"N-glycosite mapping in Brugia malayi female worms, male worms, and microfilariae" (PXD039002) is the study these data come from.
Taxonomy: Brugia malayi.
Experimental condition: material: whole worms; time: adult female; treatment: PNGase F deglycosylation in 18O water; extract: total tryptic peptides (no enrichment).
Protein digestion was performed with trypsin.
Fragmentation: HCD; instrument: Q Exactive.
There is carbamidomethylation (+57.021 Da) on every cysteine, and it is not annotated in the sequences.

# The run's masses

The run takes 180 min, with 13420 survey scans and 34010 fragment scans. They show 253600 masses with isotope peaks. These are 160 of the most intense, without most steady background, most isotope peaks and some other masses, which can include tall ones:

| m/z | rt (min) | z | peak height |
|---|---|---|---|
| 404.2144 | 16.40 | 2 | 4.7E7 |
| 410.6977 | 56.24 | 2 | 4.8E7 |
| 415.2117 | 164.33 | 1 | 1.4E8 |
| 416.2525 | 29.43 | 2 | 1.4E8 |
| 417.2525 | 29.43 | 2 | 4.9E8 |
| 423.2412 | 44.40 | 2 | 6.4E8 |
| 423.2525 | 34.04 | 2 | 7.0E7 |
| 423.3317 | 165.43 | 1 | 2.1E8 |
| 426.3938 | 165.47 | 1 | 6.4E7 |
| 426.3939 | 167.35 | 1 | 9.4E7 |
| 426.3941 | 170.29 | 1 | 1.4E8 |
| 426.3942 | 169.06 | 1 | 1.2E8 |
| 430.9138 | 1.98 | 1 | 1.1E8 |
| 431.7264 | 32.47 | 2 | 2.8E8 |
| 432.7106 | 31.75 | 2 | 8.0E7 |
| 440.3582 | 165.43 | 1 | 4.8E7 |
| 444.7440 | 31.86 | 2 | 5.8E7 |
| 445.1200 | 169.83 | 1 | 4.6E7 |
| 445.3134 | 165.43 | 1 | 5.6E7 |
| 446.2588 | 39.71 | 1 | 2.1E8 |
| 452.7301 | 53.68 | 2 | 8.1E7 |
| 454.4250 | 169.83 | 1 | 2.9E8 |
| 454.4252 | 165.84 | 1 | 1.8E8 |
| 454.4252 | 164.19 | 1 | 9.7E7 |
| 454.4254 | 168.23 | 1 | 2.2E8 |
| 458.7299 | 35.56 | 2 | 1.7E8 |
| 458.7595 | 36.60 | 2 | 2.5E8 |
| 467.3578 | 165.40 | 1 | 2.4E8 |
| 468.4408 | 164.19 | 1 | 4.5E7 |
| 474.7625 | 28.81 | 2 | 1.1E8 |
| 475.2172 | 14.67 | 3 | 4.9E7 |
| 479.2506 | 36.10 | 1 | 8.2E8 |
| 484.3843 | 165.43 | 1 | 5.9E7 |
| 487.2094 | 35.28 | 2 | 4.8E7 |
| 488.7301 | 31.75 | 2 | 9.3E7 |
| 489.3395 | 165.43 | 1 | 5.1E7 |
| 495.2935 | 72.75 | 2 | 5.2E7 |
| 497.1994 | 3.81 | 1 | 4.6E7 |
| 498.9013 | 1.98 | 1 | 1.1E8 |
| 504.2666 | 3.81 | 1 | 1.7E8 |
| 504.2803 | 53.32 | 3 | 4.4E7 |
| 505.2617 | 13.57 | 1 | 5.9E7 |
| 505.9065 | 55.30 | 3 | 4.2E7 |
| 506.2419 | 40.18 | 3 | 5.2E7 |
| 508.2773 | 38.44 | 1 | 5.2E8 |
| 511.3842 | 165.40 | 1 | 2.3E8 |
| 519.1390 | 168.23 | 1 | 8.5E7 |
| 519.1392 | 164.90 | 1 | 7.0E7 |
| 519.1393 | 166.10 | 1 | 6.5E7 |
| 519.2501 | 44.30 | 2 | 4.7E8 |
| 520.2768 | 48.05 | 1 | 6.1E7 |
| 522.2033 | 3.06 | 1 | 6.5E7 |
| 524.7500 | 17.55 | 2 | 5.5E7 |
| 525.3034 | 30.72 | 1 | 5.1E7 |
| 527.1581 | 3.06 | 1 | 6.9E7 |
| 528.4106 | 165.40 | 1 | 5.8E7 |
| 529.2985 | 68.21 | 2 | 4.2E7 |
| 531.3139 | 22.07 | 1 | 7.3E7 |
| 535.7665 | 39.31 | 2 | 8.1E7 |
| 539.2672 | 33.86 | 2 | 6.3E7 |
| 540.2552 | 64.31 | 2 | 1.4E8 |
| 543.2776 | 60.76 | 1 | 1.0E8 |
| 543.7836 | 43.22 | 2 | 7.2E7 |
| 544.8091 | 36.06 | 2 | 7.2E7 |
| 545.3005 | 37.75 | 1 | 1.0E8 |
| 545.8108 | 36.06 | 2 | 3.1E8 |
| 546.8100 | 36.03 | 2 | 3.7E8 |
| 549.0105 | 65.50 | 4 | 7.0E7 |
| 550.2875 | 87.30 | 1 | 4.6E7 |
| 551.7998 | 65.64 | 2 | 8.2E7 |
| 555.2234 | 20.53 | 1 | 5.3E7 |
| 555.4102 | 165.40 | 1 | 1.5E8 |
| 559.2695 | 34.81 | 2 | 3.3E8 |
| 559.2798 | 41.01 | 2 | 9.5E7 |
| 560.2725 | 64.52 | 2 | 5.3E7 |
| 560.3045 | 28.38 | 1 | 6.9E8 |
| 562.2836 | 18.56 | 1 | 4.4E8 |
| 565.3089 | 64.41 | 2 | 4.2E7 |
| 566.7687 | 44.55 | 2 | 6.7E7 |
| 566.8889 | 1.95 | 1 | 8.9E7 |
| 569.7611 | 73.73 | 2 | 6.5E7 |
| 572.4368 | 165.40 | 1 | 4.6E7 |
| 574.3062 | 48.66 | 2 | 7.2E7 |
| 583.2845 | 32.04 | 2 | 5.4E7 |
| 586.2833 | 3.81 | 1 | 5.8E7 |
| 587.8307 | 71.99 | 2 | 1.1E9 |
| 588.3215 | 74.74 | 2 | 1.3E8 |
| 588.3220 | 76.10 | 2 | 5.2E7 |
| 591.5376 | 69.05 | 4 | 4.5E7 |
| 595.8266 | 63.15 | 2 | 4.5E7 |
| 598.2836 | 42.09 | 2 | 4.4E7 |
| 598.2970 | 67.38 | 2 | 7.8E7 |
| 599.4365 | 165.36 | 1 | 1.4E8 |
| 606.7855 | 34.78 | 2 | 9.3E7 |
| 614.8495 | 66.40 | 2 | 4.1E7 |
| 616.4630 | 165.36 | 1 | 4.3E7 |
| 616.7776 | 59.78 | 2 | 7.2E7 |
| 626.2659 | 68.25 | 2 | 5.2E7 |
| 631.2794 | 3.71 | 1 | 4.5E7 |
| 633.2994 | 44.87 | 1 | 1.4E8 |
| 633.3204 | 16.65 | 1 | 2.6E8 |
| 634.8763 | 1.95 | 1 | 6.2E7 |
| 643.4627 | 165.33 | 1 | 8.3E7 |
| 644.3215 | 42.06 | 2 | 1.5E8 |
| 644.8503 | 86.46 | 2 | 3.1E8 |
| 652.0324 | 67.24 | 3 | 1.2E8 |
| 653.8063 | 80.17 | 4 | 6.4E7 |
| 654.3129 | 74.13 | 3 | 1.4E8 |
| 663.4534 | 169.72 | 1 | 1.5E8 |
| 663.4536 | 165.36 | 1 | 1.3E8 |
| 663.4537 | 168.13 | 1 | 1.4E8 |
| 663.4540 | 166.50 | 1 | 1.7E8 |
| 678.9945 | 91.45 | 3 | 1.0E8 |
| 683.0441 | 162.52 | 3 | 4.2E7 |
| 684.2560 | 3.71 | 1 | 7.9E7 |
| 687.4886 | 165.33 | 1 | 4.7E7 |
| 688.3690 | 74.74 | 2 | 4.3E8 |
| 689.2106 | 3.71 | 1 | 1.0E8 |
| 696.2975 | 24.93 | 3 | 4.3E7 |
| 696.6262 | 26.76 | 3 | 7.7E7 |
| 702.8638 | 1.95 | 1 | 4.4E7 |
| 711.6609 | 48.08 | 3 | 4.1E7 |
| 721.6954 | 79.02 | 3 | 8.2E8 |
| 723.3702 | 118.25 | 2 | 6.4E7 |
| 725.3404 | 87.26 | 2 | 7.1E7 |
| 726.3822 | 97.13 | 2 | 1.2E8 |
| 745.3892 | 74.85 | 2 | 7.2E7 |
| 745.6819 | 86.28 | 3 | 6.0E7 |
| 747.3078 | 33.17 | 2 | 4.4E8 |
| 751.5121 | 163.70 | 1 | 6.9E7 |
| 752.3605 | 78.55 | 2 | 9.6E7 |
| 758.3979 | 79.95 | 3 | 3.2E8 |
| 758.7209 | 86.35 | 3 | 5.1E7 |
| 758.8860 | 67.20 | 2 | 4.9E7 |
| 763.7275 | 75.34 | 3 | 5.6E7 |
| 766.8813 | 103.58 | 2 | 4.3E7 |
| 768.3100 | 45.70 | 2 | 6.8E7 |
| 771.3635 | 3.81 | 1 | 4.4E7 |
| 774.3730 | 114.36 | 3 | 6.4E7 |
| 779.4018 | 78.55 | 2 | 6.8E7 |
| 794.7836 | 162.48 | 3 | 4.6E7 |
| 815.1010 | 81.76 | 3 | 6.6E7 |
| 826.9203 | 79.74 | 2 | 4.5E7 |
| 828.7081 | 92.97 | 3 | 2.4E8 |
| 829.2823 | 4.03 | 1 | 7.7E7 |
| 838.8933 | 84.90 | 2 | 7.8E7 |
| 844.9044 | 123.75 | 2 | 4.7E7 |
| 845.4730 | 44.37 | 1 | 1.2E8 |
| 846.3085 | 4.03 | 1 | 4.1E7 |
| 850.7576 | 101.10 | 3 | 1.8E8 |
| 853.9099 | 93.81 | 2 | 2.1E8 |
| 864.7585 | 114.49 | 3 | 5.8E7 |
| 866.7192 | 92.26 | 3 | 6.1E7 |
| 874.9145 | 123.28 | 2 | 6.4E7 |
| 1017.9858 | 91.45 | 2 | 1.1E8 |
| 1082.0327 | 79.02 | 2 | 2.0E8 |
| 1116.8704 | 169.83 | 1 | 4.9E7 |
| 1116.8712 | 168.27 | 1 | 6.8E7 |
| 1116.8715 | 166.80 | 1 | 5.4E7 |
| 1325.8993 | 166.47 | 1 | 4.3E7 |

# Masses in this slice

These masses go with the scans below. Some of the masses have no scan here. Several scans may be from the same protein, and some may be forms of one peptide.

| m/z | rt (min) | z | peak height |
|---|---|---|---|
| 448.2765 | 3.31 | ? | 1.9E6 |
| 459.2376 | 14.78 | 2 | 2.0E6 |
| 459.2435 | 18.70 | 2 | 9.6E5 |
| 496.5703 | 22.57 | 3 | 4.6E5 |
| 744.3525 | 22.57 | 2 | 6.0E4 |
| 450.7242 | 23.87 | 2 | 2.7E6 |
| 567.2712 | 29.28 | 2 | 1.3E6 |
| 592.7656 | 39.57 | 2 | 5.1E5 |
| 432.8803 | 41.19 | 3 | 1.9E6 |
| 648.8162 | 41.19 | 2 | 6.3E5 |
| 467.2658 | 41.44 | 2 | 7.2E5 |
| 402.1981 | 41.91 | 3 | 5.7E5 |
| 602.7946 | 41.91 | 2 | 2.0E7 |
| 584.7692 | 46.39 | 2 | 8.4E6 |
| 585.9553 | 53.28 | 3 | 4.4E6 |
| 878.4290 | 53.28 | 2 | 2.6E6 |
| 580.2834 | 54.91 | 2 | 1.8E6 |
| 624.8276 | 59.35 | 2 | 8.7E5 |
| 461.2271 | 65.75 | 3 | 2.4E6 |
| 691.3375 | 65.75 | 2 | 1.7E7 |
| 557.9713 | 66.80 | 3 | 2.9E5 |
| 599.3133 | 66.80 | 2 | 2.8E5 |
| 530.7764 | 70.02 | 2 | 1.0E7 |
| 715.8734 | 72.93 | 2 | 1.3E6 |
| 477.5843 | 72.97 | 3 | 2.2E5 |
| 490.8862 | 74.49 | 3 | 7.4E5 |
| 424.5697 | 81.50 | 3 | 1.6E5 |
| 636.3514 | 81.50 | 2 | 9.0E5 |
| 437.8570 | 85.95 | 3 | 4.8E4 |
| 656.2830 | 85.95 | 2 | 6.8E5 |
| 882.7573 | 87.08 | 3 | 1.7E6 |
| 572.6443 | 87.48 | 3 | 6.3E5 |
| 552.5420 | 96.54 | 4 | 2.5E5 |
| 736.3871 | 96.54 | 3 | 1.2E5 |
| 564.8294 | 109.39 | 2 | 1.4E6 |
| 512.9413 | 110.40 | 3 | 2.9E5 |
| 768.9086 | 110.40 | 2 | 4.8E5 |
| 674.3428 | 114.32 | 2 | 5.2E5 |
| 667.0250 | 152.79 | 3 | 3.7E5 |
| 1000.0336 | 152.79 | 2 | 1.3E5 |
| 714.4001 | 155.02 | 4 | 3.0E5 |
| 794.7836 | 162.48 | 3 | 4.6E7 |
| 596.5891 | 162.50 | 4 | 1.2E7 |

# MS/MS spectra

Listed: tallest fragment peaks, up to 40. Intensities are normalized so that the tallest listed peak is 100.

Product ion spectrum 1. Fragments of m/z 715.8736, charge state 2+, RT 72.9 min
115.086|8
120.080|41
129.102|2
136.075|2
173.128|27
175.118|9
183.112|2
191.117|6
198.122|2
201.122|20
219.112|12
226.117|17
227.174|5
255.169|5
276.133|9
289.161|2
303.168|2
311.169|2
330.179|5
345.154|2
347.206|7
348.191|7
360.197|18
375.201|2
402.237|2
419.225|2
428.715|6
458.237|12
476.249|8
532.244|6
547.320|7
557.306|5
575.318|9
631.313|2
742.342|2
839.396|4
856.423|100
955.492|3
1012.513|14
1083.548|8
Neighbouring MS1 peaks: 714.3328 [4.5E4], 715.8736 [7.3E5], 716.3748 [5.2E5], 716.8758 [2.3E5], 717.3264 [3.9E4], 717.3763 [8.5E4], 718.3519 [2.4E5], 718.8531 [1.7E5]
Best match: SLFAGVPQVGDANR (near certain)
Protein: BMA-SFT-4 (Bma-sft-4, A0A4E9F1S6)
Fragment annotation: y8 856.423 | imm(F) 120.080 | a2 173.128 | b2 201.122 | y3 360.197 | internal-PQ 226.117 | y10 1012.513 | b5-H2O 458.237 | internal-FA 219.112 | b6 575.318 | y1 175.118 | internal-FAG 276.133 | y11 1083.548 | b5 476.249 | b3 348.191 | a6 547.320 | y8++ 428.715 | y5 532.244 | internal-FA-CO 191.117 | b3-H2O 330.179 | b6-H2O 557.306 | y8-NH3 839.396 | y9 955.492 | y6 631.313 | y2 289.161 | b2-H2O 183.112 | internal-FAGV 375.201 | b4 419.225 | internal-PQ-CO 198.122 | y7-NH3 742.342

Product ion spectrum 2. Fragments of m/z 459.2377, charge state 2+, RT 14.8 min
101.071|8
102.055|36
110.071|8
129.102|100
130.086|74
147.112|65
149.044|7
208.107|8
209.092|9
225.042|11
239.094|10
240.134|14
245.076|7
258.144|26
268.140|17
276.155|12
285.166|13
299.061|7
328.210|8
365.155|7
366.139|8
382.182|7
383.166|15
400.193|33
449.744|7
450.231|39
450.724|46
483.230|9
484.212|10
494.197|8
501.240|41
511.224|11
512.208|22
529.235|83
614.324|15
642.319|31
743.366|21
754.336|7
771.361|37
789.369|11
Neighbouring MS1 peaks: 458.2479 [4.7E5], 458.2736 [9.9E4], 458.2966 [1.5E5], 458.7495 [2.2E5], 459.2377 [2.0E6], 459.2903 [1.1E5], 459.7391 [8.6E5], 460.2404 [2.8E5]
Best match: QRDELEK (near certain)
Protein: Bm3908 (Bm3908, A0A0H5SA23)
Fragment annotation: y1-H2O 129.102 | b4 529.235 | y1-NH3 130.086 | y1 147.112 | p-NH3++ 450.724 | a4 501.240 | p-H2O++ 450.231 | b6 771.361 | imm(E) 102.055 | b3 400.193 | b5 642.319 | y2-H2O 258.144 | b4-NH3 512.208 | a6 743.366 | b2-NH3 268.140 | b3-NH3 383.166 | a5 614.324 | b2 285.166 | y2 276.155 | b4-H2O 511.224 | a1 101.071 | internal-DE 245.076 | b3-H2O 382.182 | b6-NH3 754.336

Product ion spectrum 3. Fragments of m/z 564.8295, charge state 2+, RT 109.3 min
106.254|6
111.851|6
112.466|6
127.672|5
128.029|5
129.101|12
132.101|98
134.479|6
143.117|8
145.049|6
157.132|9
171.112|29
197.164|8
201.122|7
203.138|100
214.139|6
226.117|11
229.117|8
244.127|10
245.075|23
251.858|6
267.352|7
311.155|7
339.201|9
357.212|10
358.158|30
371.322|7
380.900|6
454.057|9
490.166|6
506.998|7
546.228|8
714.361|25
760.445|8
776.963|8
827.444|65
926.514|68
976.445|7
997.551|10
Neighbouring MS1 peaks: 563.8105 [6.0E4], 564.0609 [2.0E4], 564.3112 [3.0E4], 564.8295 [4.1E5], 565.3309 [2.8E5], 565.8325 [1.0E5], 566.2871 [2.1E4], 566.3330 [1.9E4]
Best match: DKIDELLVAL (near certain)
Protein: Bm3908 (Bm3908, A0A0H5SA23)
Fragment annotation: y2 203.138 | y1 132.101 | b8 926.514 | b7 827.444 | internal-IDE 358.158 | internal-VA 171.112 | b6 714.361 | internal-DE 245.075 | b2-H2O 226.117 | b2 244.127 | b3 357.212 | b9 997.551 | b3-H2O 339.201 | internal-VA-CO 143.117 | internal-ID 229.117 | internal-ID-CO 201.122

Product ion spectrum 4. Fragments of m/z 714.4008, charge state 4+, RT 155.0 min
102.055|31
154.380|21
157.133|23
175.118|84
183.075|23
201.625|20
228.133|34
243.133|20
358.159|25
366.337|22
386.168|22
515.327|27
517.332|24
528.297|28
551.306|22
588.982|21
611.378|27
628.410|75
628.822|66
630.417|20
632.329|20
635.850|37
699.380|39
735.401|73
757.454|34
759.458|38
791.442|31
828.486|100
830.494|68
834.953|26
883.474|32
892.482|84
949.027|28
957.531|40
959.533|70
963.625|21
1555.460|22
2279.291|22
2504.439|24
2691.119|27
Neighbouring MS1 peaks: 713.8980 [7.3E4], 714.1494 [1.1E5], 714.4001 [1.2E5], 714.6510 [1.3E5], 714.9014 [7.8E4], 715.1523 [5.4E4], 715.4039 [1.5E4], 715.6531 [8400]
Best match: LSDRDKIDELLVALSNIEAEINLLR picked at isotope +2 (very likely); LSDRDKIDELLVALSN(deam)IEAEINLLR picked at isotope +1 (long shot)
The extra dalton could be deamidation or an isotope peak.
Protein: Bm3908 (Bm3908, A0A0H5SA23)
Fragment annotation (top candidate): y7 828.486 | y1 175.118 | y5 628.410 | y8 957.531 | b12++ 699.380 | y6 757.454 | b14++ 791.442 | imm(E) 102.055 | y5-NH3 611.378 | y4 515.327 | b15++ 834.953 | internal-IDE 358.159

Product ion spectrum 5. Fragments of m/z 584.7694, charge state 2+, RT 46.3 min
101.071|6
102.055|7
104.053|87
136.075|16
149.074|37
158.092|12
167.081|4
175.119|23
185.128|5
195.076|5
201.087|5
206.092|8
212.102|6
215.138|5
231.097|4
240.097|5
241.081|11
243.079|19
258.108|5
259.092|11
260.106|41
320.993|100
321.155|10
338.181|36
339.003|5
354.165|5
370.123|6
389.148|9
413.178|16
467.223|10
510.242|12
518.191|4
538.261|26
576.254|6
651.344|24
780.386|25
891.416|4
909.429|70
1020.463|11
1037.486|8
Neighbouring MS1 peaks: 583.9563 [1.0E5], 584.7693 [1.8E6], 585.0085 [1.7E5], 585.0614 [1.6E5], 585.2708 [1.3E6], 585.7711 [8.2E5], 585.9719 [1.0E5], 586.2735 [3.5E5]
Best match: MQEELAEYR (near certain)
Protein: Bm3908 (Bm3908, A0A0H5SA23)
Fragment annotation: imm(M) 104.053 | y7 909.429 | b2 260.106 | y2 338.181 | y4 538.261 | y6 780.386 | y5 651.344 | y1 175.119 | b2-NH3 243.079 | imm(Y) 136.075 | y8-H2O++ 510.242 | y1-NH3 158.092 | y8-NH3 1020.463 | internal-EE-H2O 241.081 | internal-EE 259.092 | y2-NH3 321.155 | y3 467.223 | b3 389.148 | y8 1037.486 | imm(E) 102.055 | imm(Q) 101.071 | p-NH3++ 576.254 | internal-QE 258.108 | internal-AE 201.087 | internal-LA 185.128 | internal-QE-H2O 240.097 | internal-EE-CO 231.097 | y7-H2O 891.416 | b4 518.191

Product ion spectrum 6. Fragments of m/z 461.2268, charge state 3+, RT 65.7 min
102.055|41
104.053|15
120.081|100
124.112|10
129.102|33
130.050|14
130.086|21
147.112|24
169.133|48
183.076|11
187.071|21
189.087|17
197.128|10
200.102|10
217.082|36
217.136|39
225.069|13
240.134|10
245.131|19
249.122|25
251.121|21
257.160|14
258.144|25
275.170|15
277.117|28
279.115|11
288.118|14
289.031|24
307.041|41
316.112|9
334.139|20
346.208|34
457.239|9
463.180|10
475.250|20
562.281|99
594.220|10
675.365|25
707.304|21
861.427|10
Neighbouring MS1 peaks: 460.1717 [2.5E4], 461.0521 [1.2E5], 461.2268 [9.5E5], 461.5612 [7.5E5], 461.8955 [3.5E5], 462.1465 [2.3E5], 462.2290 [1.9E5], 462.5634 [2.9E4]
Best match: IMFEGELSEAQK (near certain)
Protein: Bm3908 (Bm3908, A0A0H5SA23)
Fragment annotation: imm(F) 120.081 | y5 562.281 | imm(E) 102.055 | a2 217.136 | internal-SE 217.082 | y3 346.208 | y1-H2O 129.102 | internal-FE 277.117 | y6 675.365 | internal-FE-CO 249.122 | y2-NH3 258.144 | y1 147.112 | y1-NH3 130.086 | b6 707.304 | internal-MF-CO 251.121 | internal-EG 187.071 | internal-FEG 334.139 | y4 475.250 | b2 245.131 | internal-SE-CO 189.087 | imm(M) 104.053 | y2 275.170 | y2-H2O 257.160 | internal-SEA 288.118 | internal-MF 279.115 | y8 861.427 | internal-AQ 200.102 | internal-FEGE 463.180 | y4-H2O 457.239 | internal-EGE 316.112

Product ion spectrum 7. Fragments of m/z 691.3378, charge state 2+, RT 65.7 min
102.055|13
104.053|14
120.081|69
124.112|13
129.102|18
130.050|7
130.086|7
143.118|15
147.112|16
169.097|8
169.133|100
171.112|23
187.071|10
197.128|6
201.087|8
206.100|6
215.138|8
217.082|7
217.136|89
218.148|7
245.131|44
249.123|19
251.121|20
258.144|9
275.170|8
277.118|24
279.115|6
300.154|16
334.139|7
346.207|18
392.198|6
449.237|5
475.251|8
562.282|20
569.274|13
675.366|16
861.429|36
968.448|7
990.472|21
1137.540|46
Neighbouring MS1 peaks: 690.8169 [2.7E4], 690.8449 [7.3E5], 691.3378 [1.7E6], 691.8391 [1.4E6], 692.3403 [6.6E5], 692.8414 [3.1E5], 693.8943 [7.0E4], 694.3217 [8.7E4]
The same neutral mass as scan 6, in a different charge state and at about the same time. Recurring here: scan 6's b2, y1, y2, y3, y4, y5, y6 and y8.
Best match: IMFEGELSEAQK (near certain)
Protein: Bm3908 (Bm3908, A0A0H5SA23)
Fragment annotation: a2 217.136 | imm(F) 120.081 | y10 1137.540 | b2 245.131 | y8 861.429 | internal-FE 277.118 | y9 990.472 | y5 562.282 | internal-MF-CO 251.121 | internal-FE-CO 249.123 | y1-H2O 129.102 | y3 346.207 | y6 675.366 | internal-GEL 300.154 | y1 147.112 | imm(M) 104.053 | y10++ 569.274 | imm(E) 102.055 | internal-EG 187.071 | y2-NH3 258.144 | y4 475.251 | y2 275.170 | internal-EA 201.087 | internal-SE 217.082 | internal-FEG 334.139 | y1-NH3 130.086 | internal-MF 279.115 | b3 392.198

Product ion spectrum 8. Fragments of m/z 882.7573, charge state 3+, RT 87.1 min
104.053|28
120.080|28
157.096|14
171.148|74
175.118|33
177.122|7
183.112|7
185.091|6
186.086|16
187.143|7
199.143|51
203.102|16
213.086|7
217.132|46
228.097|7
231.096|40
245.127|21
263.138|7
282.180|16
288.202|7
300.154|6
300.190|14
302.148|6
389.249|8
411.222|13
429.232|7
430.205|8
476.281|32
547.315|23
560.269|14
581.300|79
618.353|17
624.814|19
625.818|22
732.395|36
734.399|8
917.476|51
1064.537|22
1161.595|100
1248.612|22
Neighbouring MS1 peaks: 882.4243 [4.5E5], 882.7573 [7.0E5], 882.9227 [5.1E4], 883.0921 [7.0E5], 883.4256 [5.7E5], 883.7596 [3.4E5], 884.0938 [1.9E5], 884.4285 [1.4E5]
Best match: VVTEMSSSSLTSGMSPFGQNAASTIR picked at isotope +1 (near certain)
Protein: Bm3908 (Bm3908, A0A0H5SA23)
Fragment annotation: y11 1161.595 | y11++ 581.300 | a2 171.148 | b2 199.143 | y9 917.476 | internal-PF-CO 217.132 | internal-TE 231.096 | y7 732.395 | y1 175.118 | y4 476.281 | imm(M) 104.053 | imm(F) 120.080 | y5 547.315 | y10 1064.537 | internal-PF 245.127 | y12++ 624.814 | y6 618.353 | b3-H2O 282.180 | internal-TE-CO 203.102 | internal-GQ 186.086 | b3 300.190 | internal-SP-CO 157.096 | b5 560.269 | b4-H2O 411.222 | y3 389.249 | internal-PFGQ 430.205 | internal-TE-H2O 213.086 | y2 288.202 | b4 429.232 | internal-SP 185.091 | internal-PFG 302.148

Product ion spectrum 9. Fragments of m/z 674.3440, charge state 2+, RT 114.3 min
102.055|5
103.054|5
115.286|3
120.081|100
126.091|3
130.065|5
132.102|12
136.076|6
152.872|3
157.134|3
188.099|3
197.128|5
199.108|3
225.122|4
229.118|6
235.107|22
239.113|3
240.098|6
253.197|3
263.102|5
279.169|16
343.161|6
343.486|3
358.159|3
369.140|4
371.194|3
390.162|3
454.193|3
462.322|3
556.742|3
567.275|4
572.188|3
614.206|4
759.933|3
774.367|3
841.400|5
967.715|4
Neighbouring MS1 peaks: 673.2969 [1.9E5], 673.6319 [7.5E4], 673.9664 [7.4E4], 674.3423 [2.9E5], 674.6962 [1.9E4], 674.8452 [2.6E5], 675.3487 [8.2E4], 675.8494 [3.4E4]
Best match: none found

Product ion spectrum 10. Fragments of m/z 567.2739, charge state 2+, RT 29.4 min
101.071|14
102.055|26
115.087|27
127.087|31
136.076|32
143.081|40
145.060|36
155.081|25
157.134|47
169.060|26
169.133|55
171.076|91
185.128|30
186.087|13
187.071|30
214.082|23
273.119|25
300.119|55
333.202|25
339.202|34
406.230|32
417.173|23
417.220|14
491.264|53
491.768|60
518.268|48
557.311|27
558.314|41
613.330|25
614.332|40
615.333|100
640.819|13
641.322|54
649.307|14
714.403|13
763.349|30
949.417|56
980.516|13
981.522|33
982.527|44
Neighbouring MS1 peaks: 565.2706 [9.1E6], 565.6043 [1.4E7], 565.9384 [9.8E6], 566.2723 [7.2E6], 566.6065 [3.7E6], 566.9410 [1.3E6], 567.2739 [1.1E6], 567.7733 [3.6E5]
Best match: LAGENMTGANR (very likely)
Protein: BMA-WAH-1 (bma-wah-1, A0A0K0JQ16)
Fragment annotation: y9 949.417 | y5 518.268 | a2 157.134 | b2 185.128 | y7 763.349 | imm(E) 102.055 | y6 649.307 | y4 417.220

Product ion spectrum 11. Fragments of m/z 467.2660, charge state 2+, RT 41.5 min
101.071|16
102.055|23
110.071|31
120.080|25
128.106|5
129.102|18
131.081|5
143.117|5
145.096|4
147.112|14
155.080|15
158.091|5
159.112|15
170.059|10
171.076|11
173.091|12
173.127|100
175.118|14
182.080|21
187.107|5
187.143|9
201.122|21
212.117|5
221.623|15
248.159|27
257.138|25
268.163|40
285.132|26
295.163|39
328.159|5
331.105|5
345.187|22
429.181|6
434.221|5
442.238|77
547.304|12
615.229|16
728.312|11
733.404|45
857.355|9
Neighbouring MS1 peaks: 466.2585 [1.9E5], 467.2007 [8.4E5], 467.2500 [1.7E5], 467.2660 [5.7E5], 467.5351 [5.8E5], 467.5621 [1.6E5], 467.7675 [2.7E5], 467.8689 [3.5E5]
Best match: TVSVLADTK (near certain)
Protein: BMA-WAH-1 (bma-wah-1, A0A0K0JQ16)
Fragment annotation: a2 173.127 | y7 733.404 | y2 248.159 | b2 201.122 | y1-H2O 129.102 | y1 147.112 | y5 547.304 | y4 434.221

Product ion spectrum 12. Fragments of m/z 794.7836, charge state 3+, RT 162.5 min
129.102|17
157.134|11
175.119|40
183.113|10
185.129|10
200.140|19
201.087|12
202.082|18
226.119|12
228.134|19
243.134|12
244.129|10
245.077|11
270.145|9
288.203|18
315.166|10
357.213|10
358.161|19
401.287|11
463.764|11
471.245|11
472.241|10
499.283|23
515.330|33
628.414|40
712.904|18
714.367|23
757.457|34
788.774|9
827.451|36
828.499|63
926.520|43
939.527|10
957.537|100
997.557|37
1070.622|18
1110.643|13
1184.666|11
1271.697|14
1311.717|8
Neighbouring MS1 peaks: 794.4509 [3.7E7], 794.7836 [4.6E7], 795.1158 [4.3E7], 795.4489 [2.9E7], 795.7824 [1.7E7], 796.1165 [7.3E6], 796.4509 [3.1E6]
Best match: DKIDELLVALSNIEAEINLLR picked at isotope +1 (near certain)
Protein: Bm3908 (Bm3908, A0A0H5SA23)
Fragment annotation: y8 957.537 | y7 828.499 | b8 926.520 | y1 175.119 | y5 628.414 | b9 997.557 | b7 827.451 | y6 757.457 | y4 515.330 | b6 714.367 | b9++ 499.283 | internal-NI 228.134 | internal-IDE 358.161 | internal-NI-CO 200.140 | y9 1070.622 | y2 288.203 | internal-SN 202.082 | b13++ 712.904 | y11 1271.697 | b10 1110.643 | internal-EL 243.134 | b2-H2O 226.119 | internal-EA 201.087 | internal-IDEL 471.245 | internal-AL-CO 157.134 | y3 401.287 | y10 1184.666 | internal-DE 245.077 | b8++ 463.764 | y8-H2O 939.527 | b2 244.129 | b3 357.213 | internal-AL 185.129 | internal-LSN 315.166 | b4 472.241 | p-NH3+++ 788.774 | b12 1311.717

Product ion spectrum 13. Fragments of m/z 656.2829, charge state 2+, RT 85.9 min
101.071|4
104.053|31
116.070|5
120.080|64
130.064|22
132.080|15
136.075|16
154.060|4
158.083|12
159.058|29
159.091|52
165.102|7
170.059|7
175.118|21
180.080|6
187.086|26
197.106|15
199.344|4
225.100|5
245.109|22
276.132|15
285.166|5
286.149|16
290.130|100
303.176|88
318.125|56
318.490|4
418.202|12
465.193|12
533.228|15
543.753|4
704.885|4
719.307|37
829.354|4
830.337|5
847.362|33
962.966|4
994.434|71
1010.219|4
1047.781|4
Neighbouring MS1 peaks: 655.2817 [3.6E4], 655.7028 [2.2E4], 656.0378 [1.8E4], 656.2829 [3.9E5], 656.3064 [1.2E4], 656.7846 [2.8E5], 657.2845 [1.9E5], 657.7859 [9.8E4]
Best match: MWFQWDDQR (near certain)
Protein: BMA-SFT-4 (Bma-sft-4, A0A4E9F1S6)
Fragment annotation: a2 290.130 | y2 303.176 | y7 994.434 | imm(F) 120.080 | b2 318.125 | imm(W) 159.091 | y5 719.307 | y6 847.362 | imm(M) 104.053 | y1 175.118 | y2-NH3 286.149 | y4 533.228 | internal-FQ 276.132 | y3 418.202 | b3 465.193 | y6-NH3 830.337 | y2-H2O 285.166 | imm(Q) 101.071 | y6-H2O 829.354

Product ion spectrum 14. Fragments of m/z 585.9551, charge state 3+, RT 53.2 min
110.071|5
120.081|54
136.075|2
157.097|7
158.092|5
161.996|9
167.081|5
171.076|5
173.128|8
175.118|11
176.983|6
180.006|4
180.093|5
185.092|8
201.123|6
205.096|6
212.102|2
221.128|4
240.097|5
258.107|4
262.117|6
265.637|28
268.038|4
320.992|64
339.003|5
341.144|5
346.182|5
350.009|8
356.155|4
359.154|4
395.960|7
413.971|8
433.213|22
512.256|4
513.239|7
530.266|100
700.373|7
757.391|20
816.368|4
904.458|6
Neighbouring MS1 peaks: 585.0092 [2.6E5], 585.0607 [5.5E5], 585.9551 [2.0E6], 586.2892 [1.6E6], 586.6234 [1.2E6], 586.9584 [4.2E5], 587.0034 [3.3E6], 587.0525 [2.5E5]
Best match: ISSTTSSSTFGGLPSGNR (very likely)
Protein: Bm3908 (Bm3908, A0A0H5SA23)
Fragment annotation: y5 530.266 | imm(F) 120.081 | y5++ 265.637 | y4 433.213 | y8 757.391 | y1 175.118 | a2 173.128 | internal-PS 185.092 | y7 700.373 | internal-PS-CO 157.097 | y5-NH3 513.239 | b2 201.123 | internal-FG 205.096 | y9 904.458 | internal-FGG 262.117 | y3 346.182 | internal-PS-H2O 167.081 | y1-NH3 158.092 | internal-PSGN 356.155 | y5-H2O 512.256

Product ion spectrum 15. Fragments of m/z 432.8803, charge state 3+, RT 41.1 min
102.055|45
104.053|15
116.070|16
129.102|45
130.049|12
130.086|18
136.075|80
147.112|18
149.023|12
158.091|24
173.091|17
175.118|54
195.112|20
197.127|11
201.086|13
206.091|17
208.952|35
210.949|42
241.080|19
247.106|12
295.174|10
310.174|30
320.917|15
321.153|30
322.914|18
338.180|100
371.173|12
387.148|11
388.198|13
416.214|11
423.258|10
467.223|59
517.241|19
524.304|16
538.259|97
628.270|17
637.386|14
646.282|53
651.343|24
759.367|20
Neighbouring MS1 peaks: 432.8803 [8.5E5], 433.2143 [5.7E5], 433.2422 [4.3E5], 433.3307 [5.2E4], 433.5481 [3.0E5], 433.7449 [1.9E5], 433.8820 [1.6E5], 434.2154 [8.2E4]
Against scan 5, this peptide measures about 128.09 Da heavier. Shared peaks include that scan's y1, y2, y3, y4 and y5. Moved by the same mass: that scan's b2 to 388.198 (b3 here), b3 to 517.241 (b4 here), b4 to 646.282 (b5 here).
Best match: KMQEELAEYR (near certain)
Protein: Bm3908 (Bm3908, A0A0H5SA23)
Fragment annotation: y2 338.180 | y4 538.259 | imm(Y) 136.075 | y3 467.223 | y1 175.118 | b5 646.282 | imm(E) 102.055 | y2-NH3 321.153 | y5 651.343 | y1-NH3 158.091 | b6 759.367 | b4 517.241 | internal-AE-CO 173.091 | b5-H2O 628.270 | imm(M) 104.053 | internal-AE 201.086 | b3 388.198 | b3-NH3 371.173 | internal-QEE 387.148

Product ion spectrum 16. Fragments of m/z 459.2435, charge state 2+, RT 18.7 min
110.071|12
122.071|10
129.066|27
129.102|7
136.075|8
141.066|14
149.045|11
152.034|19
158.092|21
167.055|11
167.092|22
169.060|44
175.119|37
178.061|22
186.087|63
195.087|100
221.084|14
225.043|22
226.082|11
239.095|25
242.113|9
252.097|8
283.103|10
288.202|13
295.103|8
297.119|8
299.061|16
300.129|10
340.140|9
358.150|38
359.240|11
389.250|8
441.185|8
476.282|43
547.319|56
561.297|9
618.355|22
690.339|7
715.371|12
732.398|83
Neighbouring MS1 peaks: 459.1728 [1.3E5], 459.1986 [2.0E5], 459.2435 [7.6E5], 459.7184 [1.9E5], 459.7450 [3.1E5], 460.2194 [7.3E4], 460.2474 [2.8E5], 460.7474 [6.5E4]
Best match: GQNAASTIR (near certain)
Protein: Bm3908 (Bm3908, A0A0H5SA23)
Fragment annotation: y7 732.398 | b2 186.087 | y5 547.319 | b2-NH3 169.060 | y4 476.282 | y1 175.119 | y6 618.355 | a2 158.092 | y2 288.202 | y7-NH3 715.371 | b3 300.129 | b3-NH3 283.103 | y3 389.250

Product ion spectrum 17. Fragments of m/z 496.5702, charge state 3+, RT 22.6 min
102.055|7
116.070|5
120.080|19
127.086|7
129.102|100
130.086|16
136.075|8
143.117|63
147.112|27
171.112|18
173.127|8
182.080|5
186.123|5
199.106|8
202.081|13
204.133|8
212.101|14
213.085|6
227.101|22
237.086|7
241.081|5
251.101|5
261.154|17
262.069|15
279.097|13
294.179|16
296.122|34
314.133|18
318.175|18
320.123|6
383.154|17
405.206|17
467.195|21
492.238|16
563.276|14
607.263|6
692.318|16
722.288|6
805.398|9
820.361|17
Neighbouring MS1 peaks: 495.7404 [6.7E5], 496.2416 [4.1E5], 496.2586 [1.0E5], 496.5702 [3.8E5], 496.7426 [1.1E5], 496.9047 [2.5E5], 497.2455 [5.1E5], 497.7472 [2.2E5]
Best match: KLPESPNDDSSGGGK (near certain)
Protein: BMA-WAH-1 (bma-wah-1, A0A0K0JQ16)
Fragment annotation: y1-H2O 129.102 | internal-PES-H2O 296.122 | y1 147.112 | y10++ 467.195 | internal-PES 314.133 | y4 318.175 | y5 405.206 | y3 261.154 | y1-NH3 130.086 | y6 492.238 | internal-SGG 202.081 | y2 204.133 | imm(E) 102.055 | y8 722.288 | y7 607.263 | y2-H2O 186.123

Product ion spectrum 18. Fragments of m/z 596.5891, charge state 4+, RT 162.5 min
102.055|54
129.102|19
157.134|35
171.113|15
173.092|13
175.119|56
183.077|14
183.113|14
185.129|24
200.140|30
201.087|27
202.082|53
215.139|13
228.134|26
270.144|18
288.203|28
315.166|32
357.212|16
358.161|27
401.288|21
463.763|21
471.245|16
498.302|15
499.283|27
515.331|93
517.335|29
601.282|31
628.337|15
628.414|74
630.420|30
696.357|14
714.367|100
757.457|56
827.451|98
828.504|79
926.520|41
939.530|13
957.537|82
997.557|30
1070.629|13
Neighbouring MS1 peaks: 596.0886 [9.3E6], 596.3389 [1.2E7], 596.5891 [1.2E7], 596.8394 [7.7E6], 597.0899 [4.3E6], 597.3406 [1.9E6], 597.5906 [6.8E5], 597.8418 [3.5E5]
Best match: DKIDELLVALSNIEAEINLLR picked at isotope +2 (near certain)
Protein: Bm3908 (Bm3908, A0A0H5SA23)
Fragment annotation: b6 714.367 | b7 827.451 | y4 515.331 | y8 957.537 | y5 628.414 | y1 175.119 | y6 757.457 | imm(E) 102.055 | internal-SN 202.082 | b8 926.520 | internal-AL-CO 157.134 | internal-LSN 315.166 | b5 601.282 | internal-NI-CO 200.140 | b9 997.557 | y2 288.203 | internal-IDE 358.161 | internal-EA 201.087 | b9++ 499.283 | internal-NI 228.134 | internal-AL 185.129 | b8++ 463.763 | y3 401.288 | b3 357.212 | internal-IDEL 471.245 | internal-VA 171.113 | y4-NH3 498.302 | internal-EA-H2O 183.077 | b6-H2O 696.357 | y8-H2O 939.530 | y9 1070.629 | internal-EA-CO 173.092

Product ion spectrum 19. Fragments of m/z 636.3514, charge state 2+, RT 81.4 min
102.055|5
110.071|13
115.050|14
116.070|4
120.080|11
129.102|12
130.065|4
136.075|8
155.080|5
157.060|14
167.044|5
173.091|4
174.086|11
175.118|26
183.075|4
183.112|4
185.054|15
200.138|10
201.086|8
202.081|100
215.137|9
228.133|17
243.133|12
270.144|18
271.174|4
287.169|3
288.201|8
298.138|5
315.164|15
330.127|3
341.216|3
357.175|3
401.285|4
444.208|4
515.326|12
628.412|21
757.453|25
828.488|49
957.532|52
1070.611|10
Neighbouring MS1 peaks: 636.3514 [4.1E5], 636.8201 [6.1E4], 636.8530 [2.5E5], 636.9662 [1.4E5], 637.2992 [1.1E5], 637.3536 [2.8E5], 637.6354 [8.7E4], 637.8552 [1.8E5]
Best match: SNIEAEINLLR (near certain)
Protein: Bm3908 (Bm3908, A0A0H5SA23)
Fragment annotation: b2 202.081 | y8 957.532 | y7 828.488 | y1 175.118 | y6 757.453 | y5 628.412 | internal-NI 228.133 | b3 315.164 | b2-NH3 185.054 | y4 515.326 | internal-IE 243.133 | a2 174.086 | y9 1070.611 | internal-NI-CO 200.138 | internal-IE-CO 215.137 | y2 288.201 | internal-EA 201.086 | b3-NH3 298.138 | imm(E) 102.055 | y3 401.285 | internal-EA-CO 173.091 | internal-EA-H2O 183.075 | y2-NH3 271.174 | b4 444.208 | internal-NIE 357.175 | internal-EAE 330.127 | a3 287.169 | internal-INL 341.216

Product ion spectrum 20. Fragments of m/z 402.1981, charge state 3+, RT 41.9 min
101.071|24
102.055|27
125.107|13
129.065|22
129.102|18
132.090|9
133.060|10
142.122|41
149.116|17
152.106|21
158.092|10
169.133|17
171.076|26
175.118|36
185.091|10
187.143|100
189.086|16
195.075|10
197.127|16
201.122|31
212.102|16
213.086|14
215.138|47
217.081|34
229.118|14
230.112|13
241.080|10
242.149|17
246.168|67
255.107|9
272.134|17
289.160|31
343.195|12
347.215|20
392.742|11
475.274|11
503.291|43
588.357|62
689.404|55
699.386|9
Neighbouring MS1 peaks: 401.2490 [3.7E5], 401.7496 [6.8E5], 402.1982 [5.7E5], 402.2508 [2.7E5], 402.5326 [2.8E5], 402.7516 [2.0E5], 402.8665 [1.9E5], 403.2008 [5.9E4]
Best match: TDLDQETLNR (very likely)
Protein: Bm3908 (Bm3908, A0A0H5SA23)
Fragment annotation: y4 503.291 | y1 175.118 | b2 217.081 | y2 289.160 | imm(E) 102.055 | imm(Q) 101.071 | y2-NH3 272.134 | a2 189.086 | y1-NH3 158.092

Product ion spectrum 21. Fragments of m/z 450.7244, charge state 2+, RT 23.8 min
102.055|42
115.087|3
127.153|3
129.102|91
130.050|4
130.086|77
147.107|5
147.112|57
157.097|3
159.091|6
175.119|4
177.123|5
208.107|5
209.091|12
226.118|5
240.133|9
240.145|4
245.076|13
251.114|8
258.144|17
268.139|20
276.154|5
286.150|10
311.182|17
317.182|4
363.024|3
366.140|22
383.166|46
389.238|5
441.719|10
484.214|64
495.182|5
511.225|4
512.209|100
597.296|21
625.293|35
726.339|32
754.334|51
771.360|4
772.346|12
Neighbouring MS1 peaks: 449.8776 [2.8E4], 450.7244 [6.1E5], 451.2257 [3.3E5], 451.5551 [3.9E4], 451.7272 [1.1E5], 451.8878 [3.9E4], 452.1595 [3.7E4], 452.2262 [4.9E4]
Relative to scan 2, the neutral mass is about 17.03 Da lighter. Shared peaks include that scan's y1 and y2. Moved by the same mass: that scan's b2 to 268.139, b3 to 383.166, b4 to 512.209, b5 to 625.293, b6 to 754.334.
Best match: (pyro)-QRDELEK (near certain)
Protein: Bm3908 (Bm3908, A0A0H5SA23)
Fragment annotation: b4 512.209 | y1-H2O 129.102 | y1-NH3 130.086 | a4 484.214 | y1 147.112 | b6 754.334 | b3 383.166 | imm(E) 102.055 | b5 625.293 | a6 726.339 | b3-NH3 366.140 | a5 597.296 | b2 268.139 | y2-H2O 258.144 | internal-DE 245.076 | p-H2O++ 441.719 | b2-NH3 251.114 | y2 276.154 | y3 389.238 | b4-NH3 495.182 | a2 240.145

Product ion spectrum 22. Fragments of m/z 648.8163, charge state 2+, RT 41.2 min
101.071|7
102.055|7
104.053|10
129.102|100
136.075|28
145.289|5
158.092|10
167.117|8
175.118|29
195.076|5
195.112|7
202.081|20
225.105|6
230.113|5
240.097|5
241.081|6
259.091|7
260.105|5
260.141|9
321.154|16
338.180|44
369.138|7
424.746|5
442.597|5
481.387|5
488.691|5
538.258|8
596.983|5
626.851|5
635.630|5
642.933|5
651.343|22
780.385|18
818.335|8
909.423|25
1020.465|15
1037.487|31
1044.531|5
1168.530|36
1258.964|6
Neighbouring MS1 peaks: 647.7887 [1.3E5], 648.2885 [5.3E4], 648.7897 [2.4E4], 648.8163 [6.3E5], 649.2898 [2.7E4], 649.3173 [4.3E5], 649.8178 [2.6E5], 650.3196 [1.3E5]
Same neutral mass as scan 15, at another charge and at about the same time. Recurring here: that scan's y1, y2, y4 and y5.
Best match: KMQEELAEYR (near certain)
Protein: Bm3908 (Bm3908, A0A0H5SA23)
Fragment annotation: y2 338.180 | y9 1168.530 | y8 1037.487 | y1 175.118 | imm(Y) 136.075 | y7 909.423 | y5 651.343 | y6 780.385 | y2-NH3 321.154 | y8-NH3 1020.465 | y1-NH3 158.092 | imm(M) 104.053 | b2 260.141 | y4 538.258 | internal-EE 259.091 | imm(E) 102.055 | imm(Q) 101.071 | internal-EE-H2O 241.081 | internal-MQ 260.105

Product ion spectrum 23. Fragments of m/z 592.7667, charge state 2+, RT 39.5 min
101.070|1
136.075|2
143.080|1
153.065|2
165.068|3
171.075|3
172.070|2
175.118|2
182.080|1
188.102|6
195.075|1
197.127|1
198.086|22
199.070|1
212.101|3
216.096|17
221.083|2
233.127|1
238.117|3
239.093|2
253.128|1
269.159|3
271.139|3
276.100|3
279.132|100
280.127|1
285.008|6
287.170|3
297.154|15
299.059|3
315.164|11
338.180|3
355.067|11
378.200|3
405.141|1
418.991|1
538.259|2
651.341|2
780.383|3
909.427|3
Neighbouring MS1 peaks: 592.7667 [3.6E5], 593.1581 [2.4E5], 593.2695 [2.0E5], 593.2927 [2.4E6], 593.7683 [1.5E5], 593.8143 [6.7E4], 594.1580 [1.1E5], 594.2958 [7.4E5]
Compared with scan 5, this peptide measures about 15.99 Da heavier. The peaks in common include scan 5's y1, y2, y4, y5, y6 and y7. Shifted by that mass: that scan's b2 to 276.100, b3 to 405.141.
Best match: M(ox)QEELAEYR (very likely)
Protein: Bm3908 (Bm3908, A0A0H5SA23)
Fragment annotation: y7 909.427 | y2 338.180 | y6 780.383 | b2-CH4SO 212.101 | b2 276.100 | y4 538.259 | imm(Y) 136.075 | y5 651.341 | y1 175.118 | b3 405.141 | imm(Q) 101.070

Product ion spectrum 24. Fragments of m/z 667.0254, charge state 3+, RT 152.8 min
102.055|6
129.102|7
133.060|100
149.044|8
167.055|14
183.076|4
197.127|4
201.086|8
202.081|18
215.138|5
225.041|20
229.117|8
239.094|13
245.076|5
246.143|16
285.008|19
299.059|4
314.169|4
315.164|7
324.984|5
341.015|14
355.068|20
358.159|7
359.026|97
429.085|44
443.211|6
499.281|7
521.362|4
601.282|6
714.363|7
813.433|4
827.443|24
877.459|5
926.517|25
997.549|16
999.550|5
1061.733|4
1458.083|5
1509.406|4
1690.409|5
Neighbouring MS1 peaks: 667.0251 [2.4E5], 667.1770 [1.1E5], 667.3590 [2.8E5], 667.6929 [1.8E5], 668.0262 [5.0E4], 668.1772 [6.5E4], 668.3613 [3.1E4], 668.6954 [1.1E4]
Compared with scan 3, the neutral mass is about 870.41 Da heavier. Recurring here: scan 3's b6, b7, b8 and b9.
Best match: DKIDELLVALSNIEAEIN (very likely)
Protein: Bm3908 (Bm3908, A0A0H5SA23)
Fragment annotation: y1 133.060 | b8 926.517 | b7 827.443 | b9 997.549 | y2 246.143 | y2-NH3 229.117 | y3-NH3 358.159 | internal-LSN 315.164 | b9++ 499.281 | b6 714.363 | imm(E) 102.055 | internal-IEAE 443.211 | b5 601.282 | b16++ 877.459 | internal-IEA 314.169

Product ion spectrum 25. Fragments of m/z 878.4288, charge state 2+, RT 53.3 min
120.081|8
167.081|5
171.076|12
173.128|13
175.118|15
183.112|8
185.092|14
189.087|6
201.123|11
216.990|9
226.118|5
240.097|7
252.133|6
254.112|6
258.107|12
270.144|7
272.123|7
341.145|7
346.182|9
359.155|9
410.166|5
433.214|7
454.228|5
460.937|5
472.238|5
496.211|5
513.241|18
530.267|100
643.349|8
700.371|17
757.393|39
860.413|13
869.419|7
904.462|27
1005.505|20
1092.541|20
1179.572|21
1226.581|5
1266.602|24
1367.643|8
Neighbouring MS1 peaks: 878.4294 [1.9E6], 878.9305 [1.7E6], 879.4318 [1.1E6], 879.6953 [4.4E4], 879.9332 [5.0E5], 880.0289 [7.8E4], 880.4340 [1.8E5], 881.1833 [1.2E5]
The same neutral mass as scan 14, at another charge and at about the same time. Recurring here: scan 14's b2, y1, y3, y4, y5, y7, y8 and y9.
Best match: ISSTTSSSTFGGLPSGNR (near certain)
Protein: Bm3908 (Bm3908, A0A0H5SA23)
Fragment annotation: y5 530.267 | y8 757.393 | y9 904.462 | y13 1266.602 | y12 1179.572 | y11 1092.541 | y10 1005.505 | y5-NH3 513.241 | y7 700.371 | y1 175.118 | internal-PS 185.092 | a2 173.128 | internal-ST-H2O 171.076 | b2 201.123 | y3 346.182 | y14 1367.643 | imm(F) 120.081 | y6 643.349 | b2-H2O 183.112 | b3-H2O 270.144 | y4 433.214 | p-H2O++ 869.419 | internal-ST 189.087 | internal-PS-H2O 167.081 | b13 1226.581 | b5-H2O 472.238

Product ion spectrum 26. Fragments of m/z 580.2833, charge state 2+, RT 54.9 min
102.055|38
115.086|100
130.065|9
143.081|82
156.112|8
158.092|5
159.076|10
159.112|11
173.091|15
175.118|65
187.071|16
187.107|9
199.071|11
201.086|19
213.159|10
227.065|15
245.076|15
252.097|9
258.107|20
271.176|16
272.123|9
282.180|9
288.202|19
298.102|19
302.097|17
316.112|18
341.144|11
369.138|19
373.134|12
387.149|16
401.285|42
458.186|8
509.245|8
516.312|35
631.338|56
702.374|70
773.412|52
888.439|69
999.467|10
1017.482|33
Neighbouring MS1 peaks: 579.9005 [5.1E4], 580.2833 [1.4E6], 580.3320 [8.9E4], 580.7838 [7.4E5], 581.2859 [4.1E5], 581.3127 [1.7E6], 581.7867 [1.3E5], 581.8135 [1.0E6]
Best match: AAEDAADDILR (near certain)
Protein: BMA-SFT-4 (Bma-sft-4, A0A4E9F1S6)
Fragment annotation: a2 115.086 | b2 143.081 | y6 702.374 | y8 888.439 | y1 175.118 | y5 631.338 | y7 773.412 | y3 401.285 | imm(E) 102.055 | y4 516.312 | y9 1017.482 | internal-DAA 258.107 | internal-AED-H2O 298.102 | internal-AE 201.086 | b4-H2O 369.138 | y2 288.202 | internal-AED 316.112 | internal-ADD 302.097 | internal-DA 187.071 | y2-NH3 271.176 | b4 387.149 | internal-AE-CO 173.091 | internal-ED 245.076 | internal-ED-H2O 227.065 | internal-DAAD 373.134 | y9-H2O 999.467 | internal-DA-CO 159.076 | b3 272.123 | y9++ 509.245 | b5 458.186 | y1-NH3 158.092

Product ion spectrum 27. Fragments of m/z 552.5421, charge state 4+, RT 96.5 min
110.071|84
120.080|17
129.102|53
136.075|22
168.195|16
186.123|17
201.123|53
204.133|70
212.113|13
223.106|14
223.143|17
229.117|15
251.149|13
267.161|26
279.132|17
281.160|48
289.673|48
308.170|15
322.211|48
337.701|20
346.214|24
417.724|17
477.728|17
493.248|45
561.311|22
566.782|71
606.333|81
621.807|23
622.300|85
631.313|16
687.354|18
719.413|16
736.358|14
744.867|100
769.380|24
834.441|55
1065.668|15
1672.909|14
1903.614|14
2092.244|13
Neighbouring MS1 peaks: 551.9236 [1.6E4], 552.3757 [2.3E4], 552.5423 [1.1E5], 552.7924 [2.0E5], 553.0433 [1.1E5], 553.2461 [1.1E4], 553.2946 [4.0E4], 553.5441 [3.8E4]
Best match: GLHGQLLDLQSYLHEVAEGK (very likely)
Protein: 26S proteasome non-ATPase regulatory subunit 7 (bma-rpn-8, A0A0K0IZC4)
Fragment annotation: y13++ 744.867 | y11-NH3++ 622.300 | imm(H) 110.071 | b6 606.333 | y10++ 566.782 | y2 204.133 | b8 834.441 | y1-H2O 129.102 | internal-LD-CO 201.123 | b5 493.248 | y7 769.380 | y11-H2O++ 621.807 | imm(Y) 136.075 | y12++ 687.354 | y2-H2O 186.123 | b8++ 417.724 | b7 719.413 | b3 308.170 | internal-LD 229.117 | y13-NH3++ 736.358 | internal-LH 251.149

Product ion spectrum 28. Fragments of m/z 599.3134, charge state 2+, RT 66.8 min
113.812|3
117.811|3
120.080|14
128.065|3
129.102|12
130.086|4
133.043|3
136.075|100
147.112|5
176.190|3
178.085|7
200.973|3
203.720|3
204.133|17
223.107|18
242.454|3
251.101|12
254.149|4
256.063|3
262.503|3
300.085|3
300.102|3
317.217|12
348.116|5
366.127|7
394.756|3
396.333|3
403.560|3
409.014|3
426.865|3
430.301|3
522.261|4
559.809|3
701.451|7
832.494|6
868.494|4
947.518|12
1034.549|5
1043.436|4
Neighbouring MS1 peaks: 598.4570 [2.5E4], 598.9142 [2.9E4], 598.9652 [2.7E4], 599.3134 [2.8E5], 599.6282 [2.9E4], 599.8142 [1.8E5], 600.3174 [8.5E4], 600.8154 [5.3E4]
Best match: YSDMGTIIIGK (near certain)
Protein: BMA-ERFA-3 (bma-erfa-3, A0A0H5SCL8)
Fragment annotation: imm(Y) 136.075 | a2 223.107 | y2 204.133 | y9 947.518 | y1-H2O 129.102 | y3 317.217 | b2 251.101 | y7 701.451 | b3 366.127 | y8 832.494 | b3-H2O 348.116 | y10 1034.549 | y1 147.112 | y1-NH3 130.086 | y4 430.301

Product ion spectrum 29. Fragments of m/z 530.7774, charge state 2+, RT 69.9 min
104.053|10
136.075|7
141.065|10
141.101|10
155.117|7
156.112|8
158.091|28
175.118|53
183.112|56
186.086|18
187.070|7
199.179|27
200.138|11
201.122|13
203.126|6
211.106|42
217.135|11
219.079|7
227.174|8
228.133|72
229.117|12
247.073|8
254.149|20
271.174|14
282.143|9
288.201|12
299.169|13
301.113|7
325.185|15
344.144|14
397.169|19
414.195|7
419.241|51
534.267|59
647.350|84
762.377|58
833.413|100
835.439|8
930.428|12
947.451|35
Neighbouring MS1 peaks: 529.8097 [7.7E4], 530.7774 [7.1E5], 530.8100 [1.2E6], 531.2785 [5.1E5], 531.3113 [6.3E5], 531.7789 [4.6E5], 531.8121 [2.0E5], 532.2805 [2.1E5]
Best match: LNADLDMLR (near certain)
Protein: Bm3908 (Bm3908, A0A0H5SA23)
Fragment annotation: y7 833.413 | y5 647.350 | b2 228.133 | y4 534.267 | y6 762.377 | y1 175.118 | y3 419.241 | b2-NH3 211.106 | y8 947.451 | y1-NH3 158.091 | b4-NH3 397.169 | internal-NA 186.086 | internal-DLD 344.144 | a3 271.174 | internal-DL-CO 201.122 | b3 299.169 | y2 288.201 | y8-NH3 930.428 | internal-DL 229.117 | a2 200.138 | imm(M) 104.053 | b3-NH3 282.143 | internal-DM 247.073 | internal-AD 187.070 | internal-NAD 301.113 | internal-DM-CO 219.079 | b4 414.195

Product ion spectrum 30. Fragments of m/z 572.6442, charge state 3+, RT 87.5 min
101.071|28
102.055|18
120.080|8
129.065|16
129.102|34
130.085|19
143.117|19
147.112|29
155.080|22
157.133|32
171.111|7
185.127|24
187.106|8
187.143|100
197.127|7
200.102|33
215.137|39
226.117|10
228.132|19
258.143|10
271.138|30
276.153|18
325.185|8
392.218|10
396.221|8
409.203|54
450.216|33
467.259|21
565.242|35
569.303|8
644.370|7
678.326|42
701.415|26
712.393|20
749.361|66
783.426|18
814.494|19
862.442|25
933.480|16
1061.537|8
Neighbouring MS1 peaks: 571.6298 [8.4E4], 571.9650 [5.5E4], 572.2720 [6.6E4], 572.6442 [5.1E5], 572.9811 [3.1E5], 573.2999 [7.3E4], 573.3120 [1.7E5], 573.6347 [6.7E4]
Best match: TLAGAAVAGAALAIDSSEK (near certain)
Protein: BMA-WAH-1 (bma-wah-1, A0A0K0JQ16)
Fragment annotation: a2 187.143 | y7 749.361 | y6 678.326 | b2 215.137 | y5 565.242 | y1-H2O 129.102 | internal-AGA 200.102 | y4 450.216 | internal-LA-CO 157.133 | internal-AGAA 271.138 | y1 147.112 | internal-AG-CO 101.071 | y8 862.442 | internal-LA 185.127 | b6-H2O 467.259 | b9 712.393 | internal-VAG 228.132 | y1-NH3 130.085 | internal-AV-CO 143.117 | b10 783.426 | imm(E) 102.055 | y2 276.153 | y9 933.480 | internal-AG 129.065 | y2-H2O 258.143 | y11 1061.537 | b5-H2O 396.221 | b4-H2O 325.185 | b2-H2O 197.127 | internal-AV 171.111

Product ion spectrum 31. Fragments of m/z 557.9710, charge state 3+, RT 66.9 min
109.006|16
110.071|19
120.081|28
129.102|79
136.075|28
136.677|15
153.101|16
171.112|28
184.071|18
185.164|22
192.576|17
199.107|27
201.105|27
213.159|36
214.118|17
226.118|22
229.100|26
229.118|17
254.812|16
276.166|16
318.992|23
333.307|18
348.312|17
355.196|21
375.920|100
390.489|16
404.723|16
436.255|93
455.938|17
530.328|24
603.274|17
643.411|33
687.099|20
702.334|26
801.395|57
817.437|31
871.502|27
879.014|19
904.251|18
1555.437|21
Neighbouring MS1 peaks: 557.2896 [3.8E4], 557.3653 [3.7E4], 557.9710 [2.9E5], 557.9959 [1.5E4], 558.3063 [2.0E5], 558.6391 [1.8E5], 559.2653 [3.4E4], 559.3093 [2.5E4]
Best match: VKDTEEVPMILVGNK (very likely)
Protein: small monomeric GTPase (bma-rap-1, A0A0K0J5Y2)
Fragment annotation: y8++ 436.255 | y1-H2O 129.102 | b7 801.395 | y6 643.411 | y8 871.502 | b6 702.334 | y5 530.328

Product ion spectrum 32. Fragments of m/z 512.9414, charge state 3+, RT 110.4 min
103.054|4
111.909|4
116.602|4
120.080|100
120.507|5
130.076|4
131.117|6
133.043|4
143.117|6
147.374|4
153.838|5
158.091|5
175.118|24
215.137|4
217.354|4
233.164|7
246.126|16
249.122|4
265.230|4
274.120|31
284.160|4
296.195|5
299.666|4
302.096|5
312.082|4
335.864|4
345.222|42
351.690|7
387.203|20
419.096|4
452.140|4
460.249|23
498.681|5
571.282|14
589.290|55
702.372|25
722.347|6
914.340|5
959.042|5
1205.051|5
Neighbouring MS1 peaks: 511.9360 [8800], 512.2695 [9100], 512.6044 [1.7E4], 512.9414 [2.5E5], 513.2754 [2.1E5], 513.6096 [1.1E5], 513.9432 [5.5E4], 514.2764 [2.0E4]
Best match: LCLISTFIEDGIR (near certain)
Protein: BMA-SFT-4 (Bma-sft-4, A0A4E9F1S6)
Fragment annotation: imm(F) 120.080 | y5 589.290 | y3 345.222 | b2 274.120 | y6 702.372 | y1 175.118 | y4 460.249 | b3 387.203 | a2 246.126 | y5-H2O 571.282 | y6++ 351.690 | internal-EDG 302.096 | y1-NH3 158.091 | internal-TF 249.122 | imm(C(cam)) 133.043

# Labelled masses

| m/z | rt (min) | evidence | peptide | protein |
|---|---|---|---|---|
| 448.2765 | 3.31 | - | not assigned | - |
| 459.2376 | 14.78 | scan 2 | QRDELEK | Bm3908 (A0A0H5SA23) |
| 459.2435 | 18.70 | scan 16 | GQNAASTIR | Bm3908 (A0A0H5SA23) |
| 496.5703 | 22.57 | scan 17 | KLPESPNDDSSGGGK | bma-wah-1 |
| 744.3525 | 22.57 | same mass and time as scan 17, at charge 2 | KLPESPNDDSSGGGK | bma-wah-1 |
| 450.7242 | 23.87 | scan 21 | (pyro)-QRDELEK | Bm3908 (A0A0H5SA23) |
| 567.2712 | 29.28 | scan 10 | LAGENMTGANR | bma-wah-1 |
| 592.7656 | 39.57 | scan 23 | M(ox)QEELAEYR | Bm3908 (A0A0H5SA23) |
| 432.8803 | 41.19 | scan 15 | KMQEELAEYR | Bm3908 (A0A0H5SA23) |
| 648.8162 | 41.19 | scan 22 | KMQEELAEYR | Bm3908 (A0A0H5SA23) |
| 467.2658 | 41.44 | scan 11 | TVSVLADTK | bma-wah-1 |
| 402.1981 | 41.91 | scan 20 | TDLDQETLNR | Bm3908 (A0A0H5SA23) |
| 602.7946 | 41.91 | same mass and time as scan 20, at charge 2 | TDLDQETLNR | Bm3908 (A0A0H5SA23) |
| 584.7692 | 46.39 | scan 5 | MQEELAEYR | Bm3908 (A0A0H5SA23) |
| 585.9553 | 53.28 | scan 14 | ISSTTSSSTFGGLPSGNR | Bm3908 (A0A0H5SA23) |
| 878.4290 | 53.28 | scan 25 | ISSTTSSSTFGGLPSGNR | Bm3908 (A0A0H5SA23) |
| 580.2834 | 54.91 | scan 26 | AAEDAADDILR | Bma-sft-4 |
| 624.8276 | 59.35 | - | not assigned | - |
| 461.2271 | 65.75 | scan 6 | IMFEGELSEAQK | Bm3908 (A0A0H5SA23) |
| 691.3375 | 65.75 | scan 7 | IMFEGELSEAQK | Bm3908 (A0A0H5SA23) |
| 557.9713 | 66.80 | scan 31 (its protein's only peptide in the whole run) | VKDTEEVPMILVGNK | bma-rap-1 (rests on one peptide) |
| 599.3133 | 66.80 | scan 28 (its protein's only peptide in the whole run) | YSDMGTIIIGK | bma-erfa-3 (rests on one peptide) |
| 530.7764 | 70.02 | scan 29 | LNADLDMLR | Bm3908 (A0A0H5SA23) |
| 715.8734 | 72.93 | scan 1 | SLFAGVPQVGDANR | Bma-sft-4 |
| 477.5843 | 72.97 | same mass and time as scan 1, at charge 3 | SLFAGVPQVGDANR | Bma-sft-4 |
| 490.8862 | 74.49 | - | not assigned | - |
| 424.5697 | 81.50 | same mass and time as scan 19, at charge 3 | SNIEAEINLLR | Bm3908 (A0A0H5SA23) |
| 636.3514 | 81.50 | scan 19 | SNIEAEINLLR | Bm3908 (A0A0H5SA23) |
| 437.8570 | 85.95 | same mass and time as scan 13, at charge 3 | MWFQWDDQR | Bma-sft-4 |
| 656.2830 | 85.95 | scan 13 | MWFQWDDQR | Bma-sft-4 |
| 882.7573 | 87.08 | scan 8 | VVTEMSSSSLTSGMSPFGQNAASTIR picked at isotope +1 | Bm3908 (A0A0H5SA23) |
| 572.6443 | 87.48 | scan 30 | TLAGAAVAGAALAIDSSEK | bma-wah-1 |
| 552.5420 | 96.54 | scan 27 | GLHGQLLDLQSYLHEVAEGK | bma-rpn-8 |
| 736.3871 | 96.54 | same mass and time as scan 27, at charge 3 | GLHGQLLDLQSYLHEVAEGK | bma-rpn-8 |
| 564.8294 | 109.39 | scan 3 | DKIDELLVAL | Bm3908 (A0A0H5SA23) |
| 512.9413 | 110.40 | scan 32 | LCLISTFIEDGIR | Bma-sft-4 |
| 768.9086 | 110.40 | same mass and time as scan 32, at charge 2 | LCLISTFIEDGIR | Bma-sft-4 |
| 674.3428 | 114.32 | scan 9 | not assigned | - |
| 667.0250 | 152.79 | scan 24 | DKIDELLVALSNIEAEIN | Bm3908 (A0A0H5SA23) |
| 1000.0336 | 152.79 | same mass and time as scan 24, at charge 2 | DKIDELLVALSNIEAEIN | Bm3908 (A0A0H5SA23) |
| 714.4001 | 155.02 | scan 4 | LSDRDKIDELLVALSNIEAEINLLR picked at isotope +2 | Bm3908 (A0A0H5SA23) |
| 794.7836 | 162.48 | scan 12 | DKIDELLVALSNIEAEINLLR picked at isotope +1 | Bm3908 (A0A0H5SA23) |
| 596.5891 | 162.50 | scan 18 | DKIDELLVALSNIEAEINLLR picked at isotope +2 | Bm3908 (A0A0H5SA23) |

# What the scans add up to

- Scans 1, 13, 26 and 32: 4 peptides of BMA-SFT-4 (Bma-sft-4, A0A4E9F1S6). These scans cover residues 26-36, 48-69 and 157-170 of its 287 residues.
- Scans 2, 3, 4, 5, 6, 7, 8, 12, 14, 15, 16, 18, 19, 20, 21, 22, 23, 24, 25 and 29: 14 peptides of Bm3908 (Bm3908, A0A0H5SA23). These scans cover residues 17-34, 38-63, 97-105, 117-128, 136-142, 146-155, 161-185 and 214-223 of its 573 residues.
- Scans 10, 11, 17 and 30: 4 peptides of BMA-WAH-1 (bma-wah-1, A0A0K0JQ16). These scans cover residues 138-171, 567-577 and 607-615 of its 681 residues.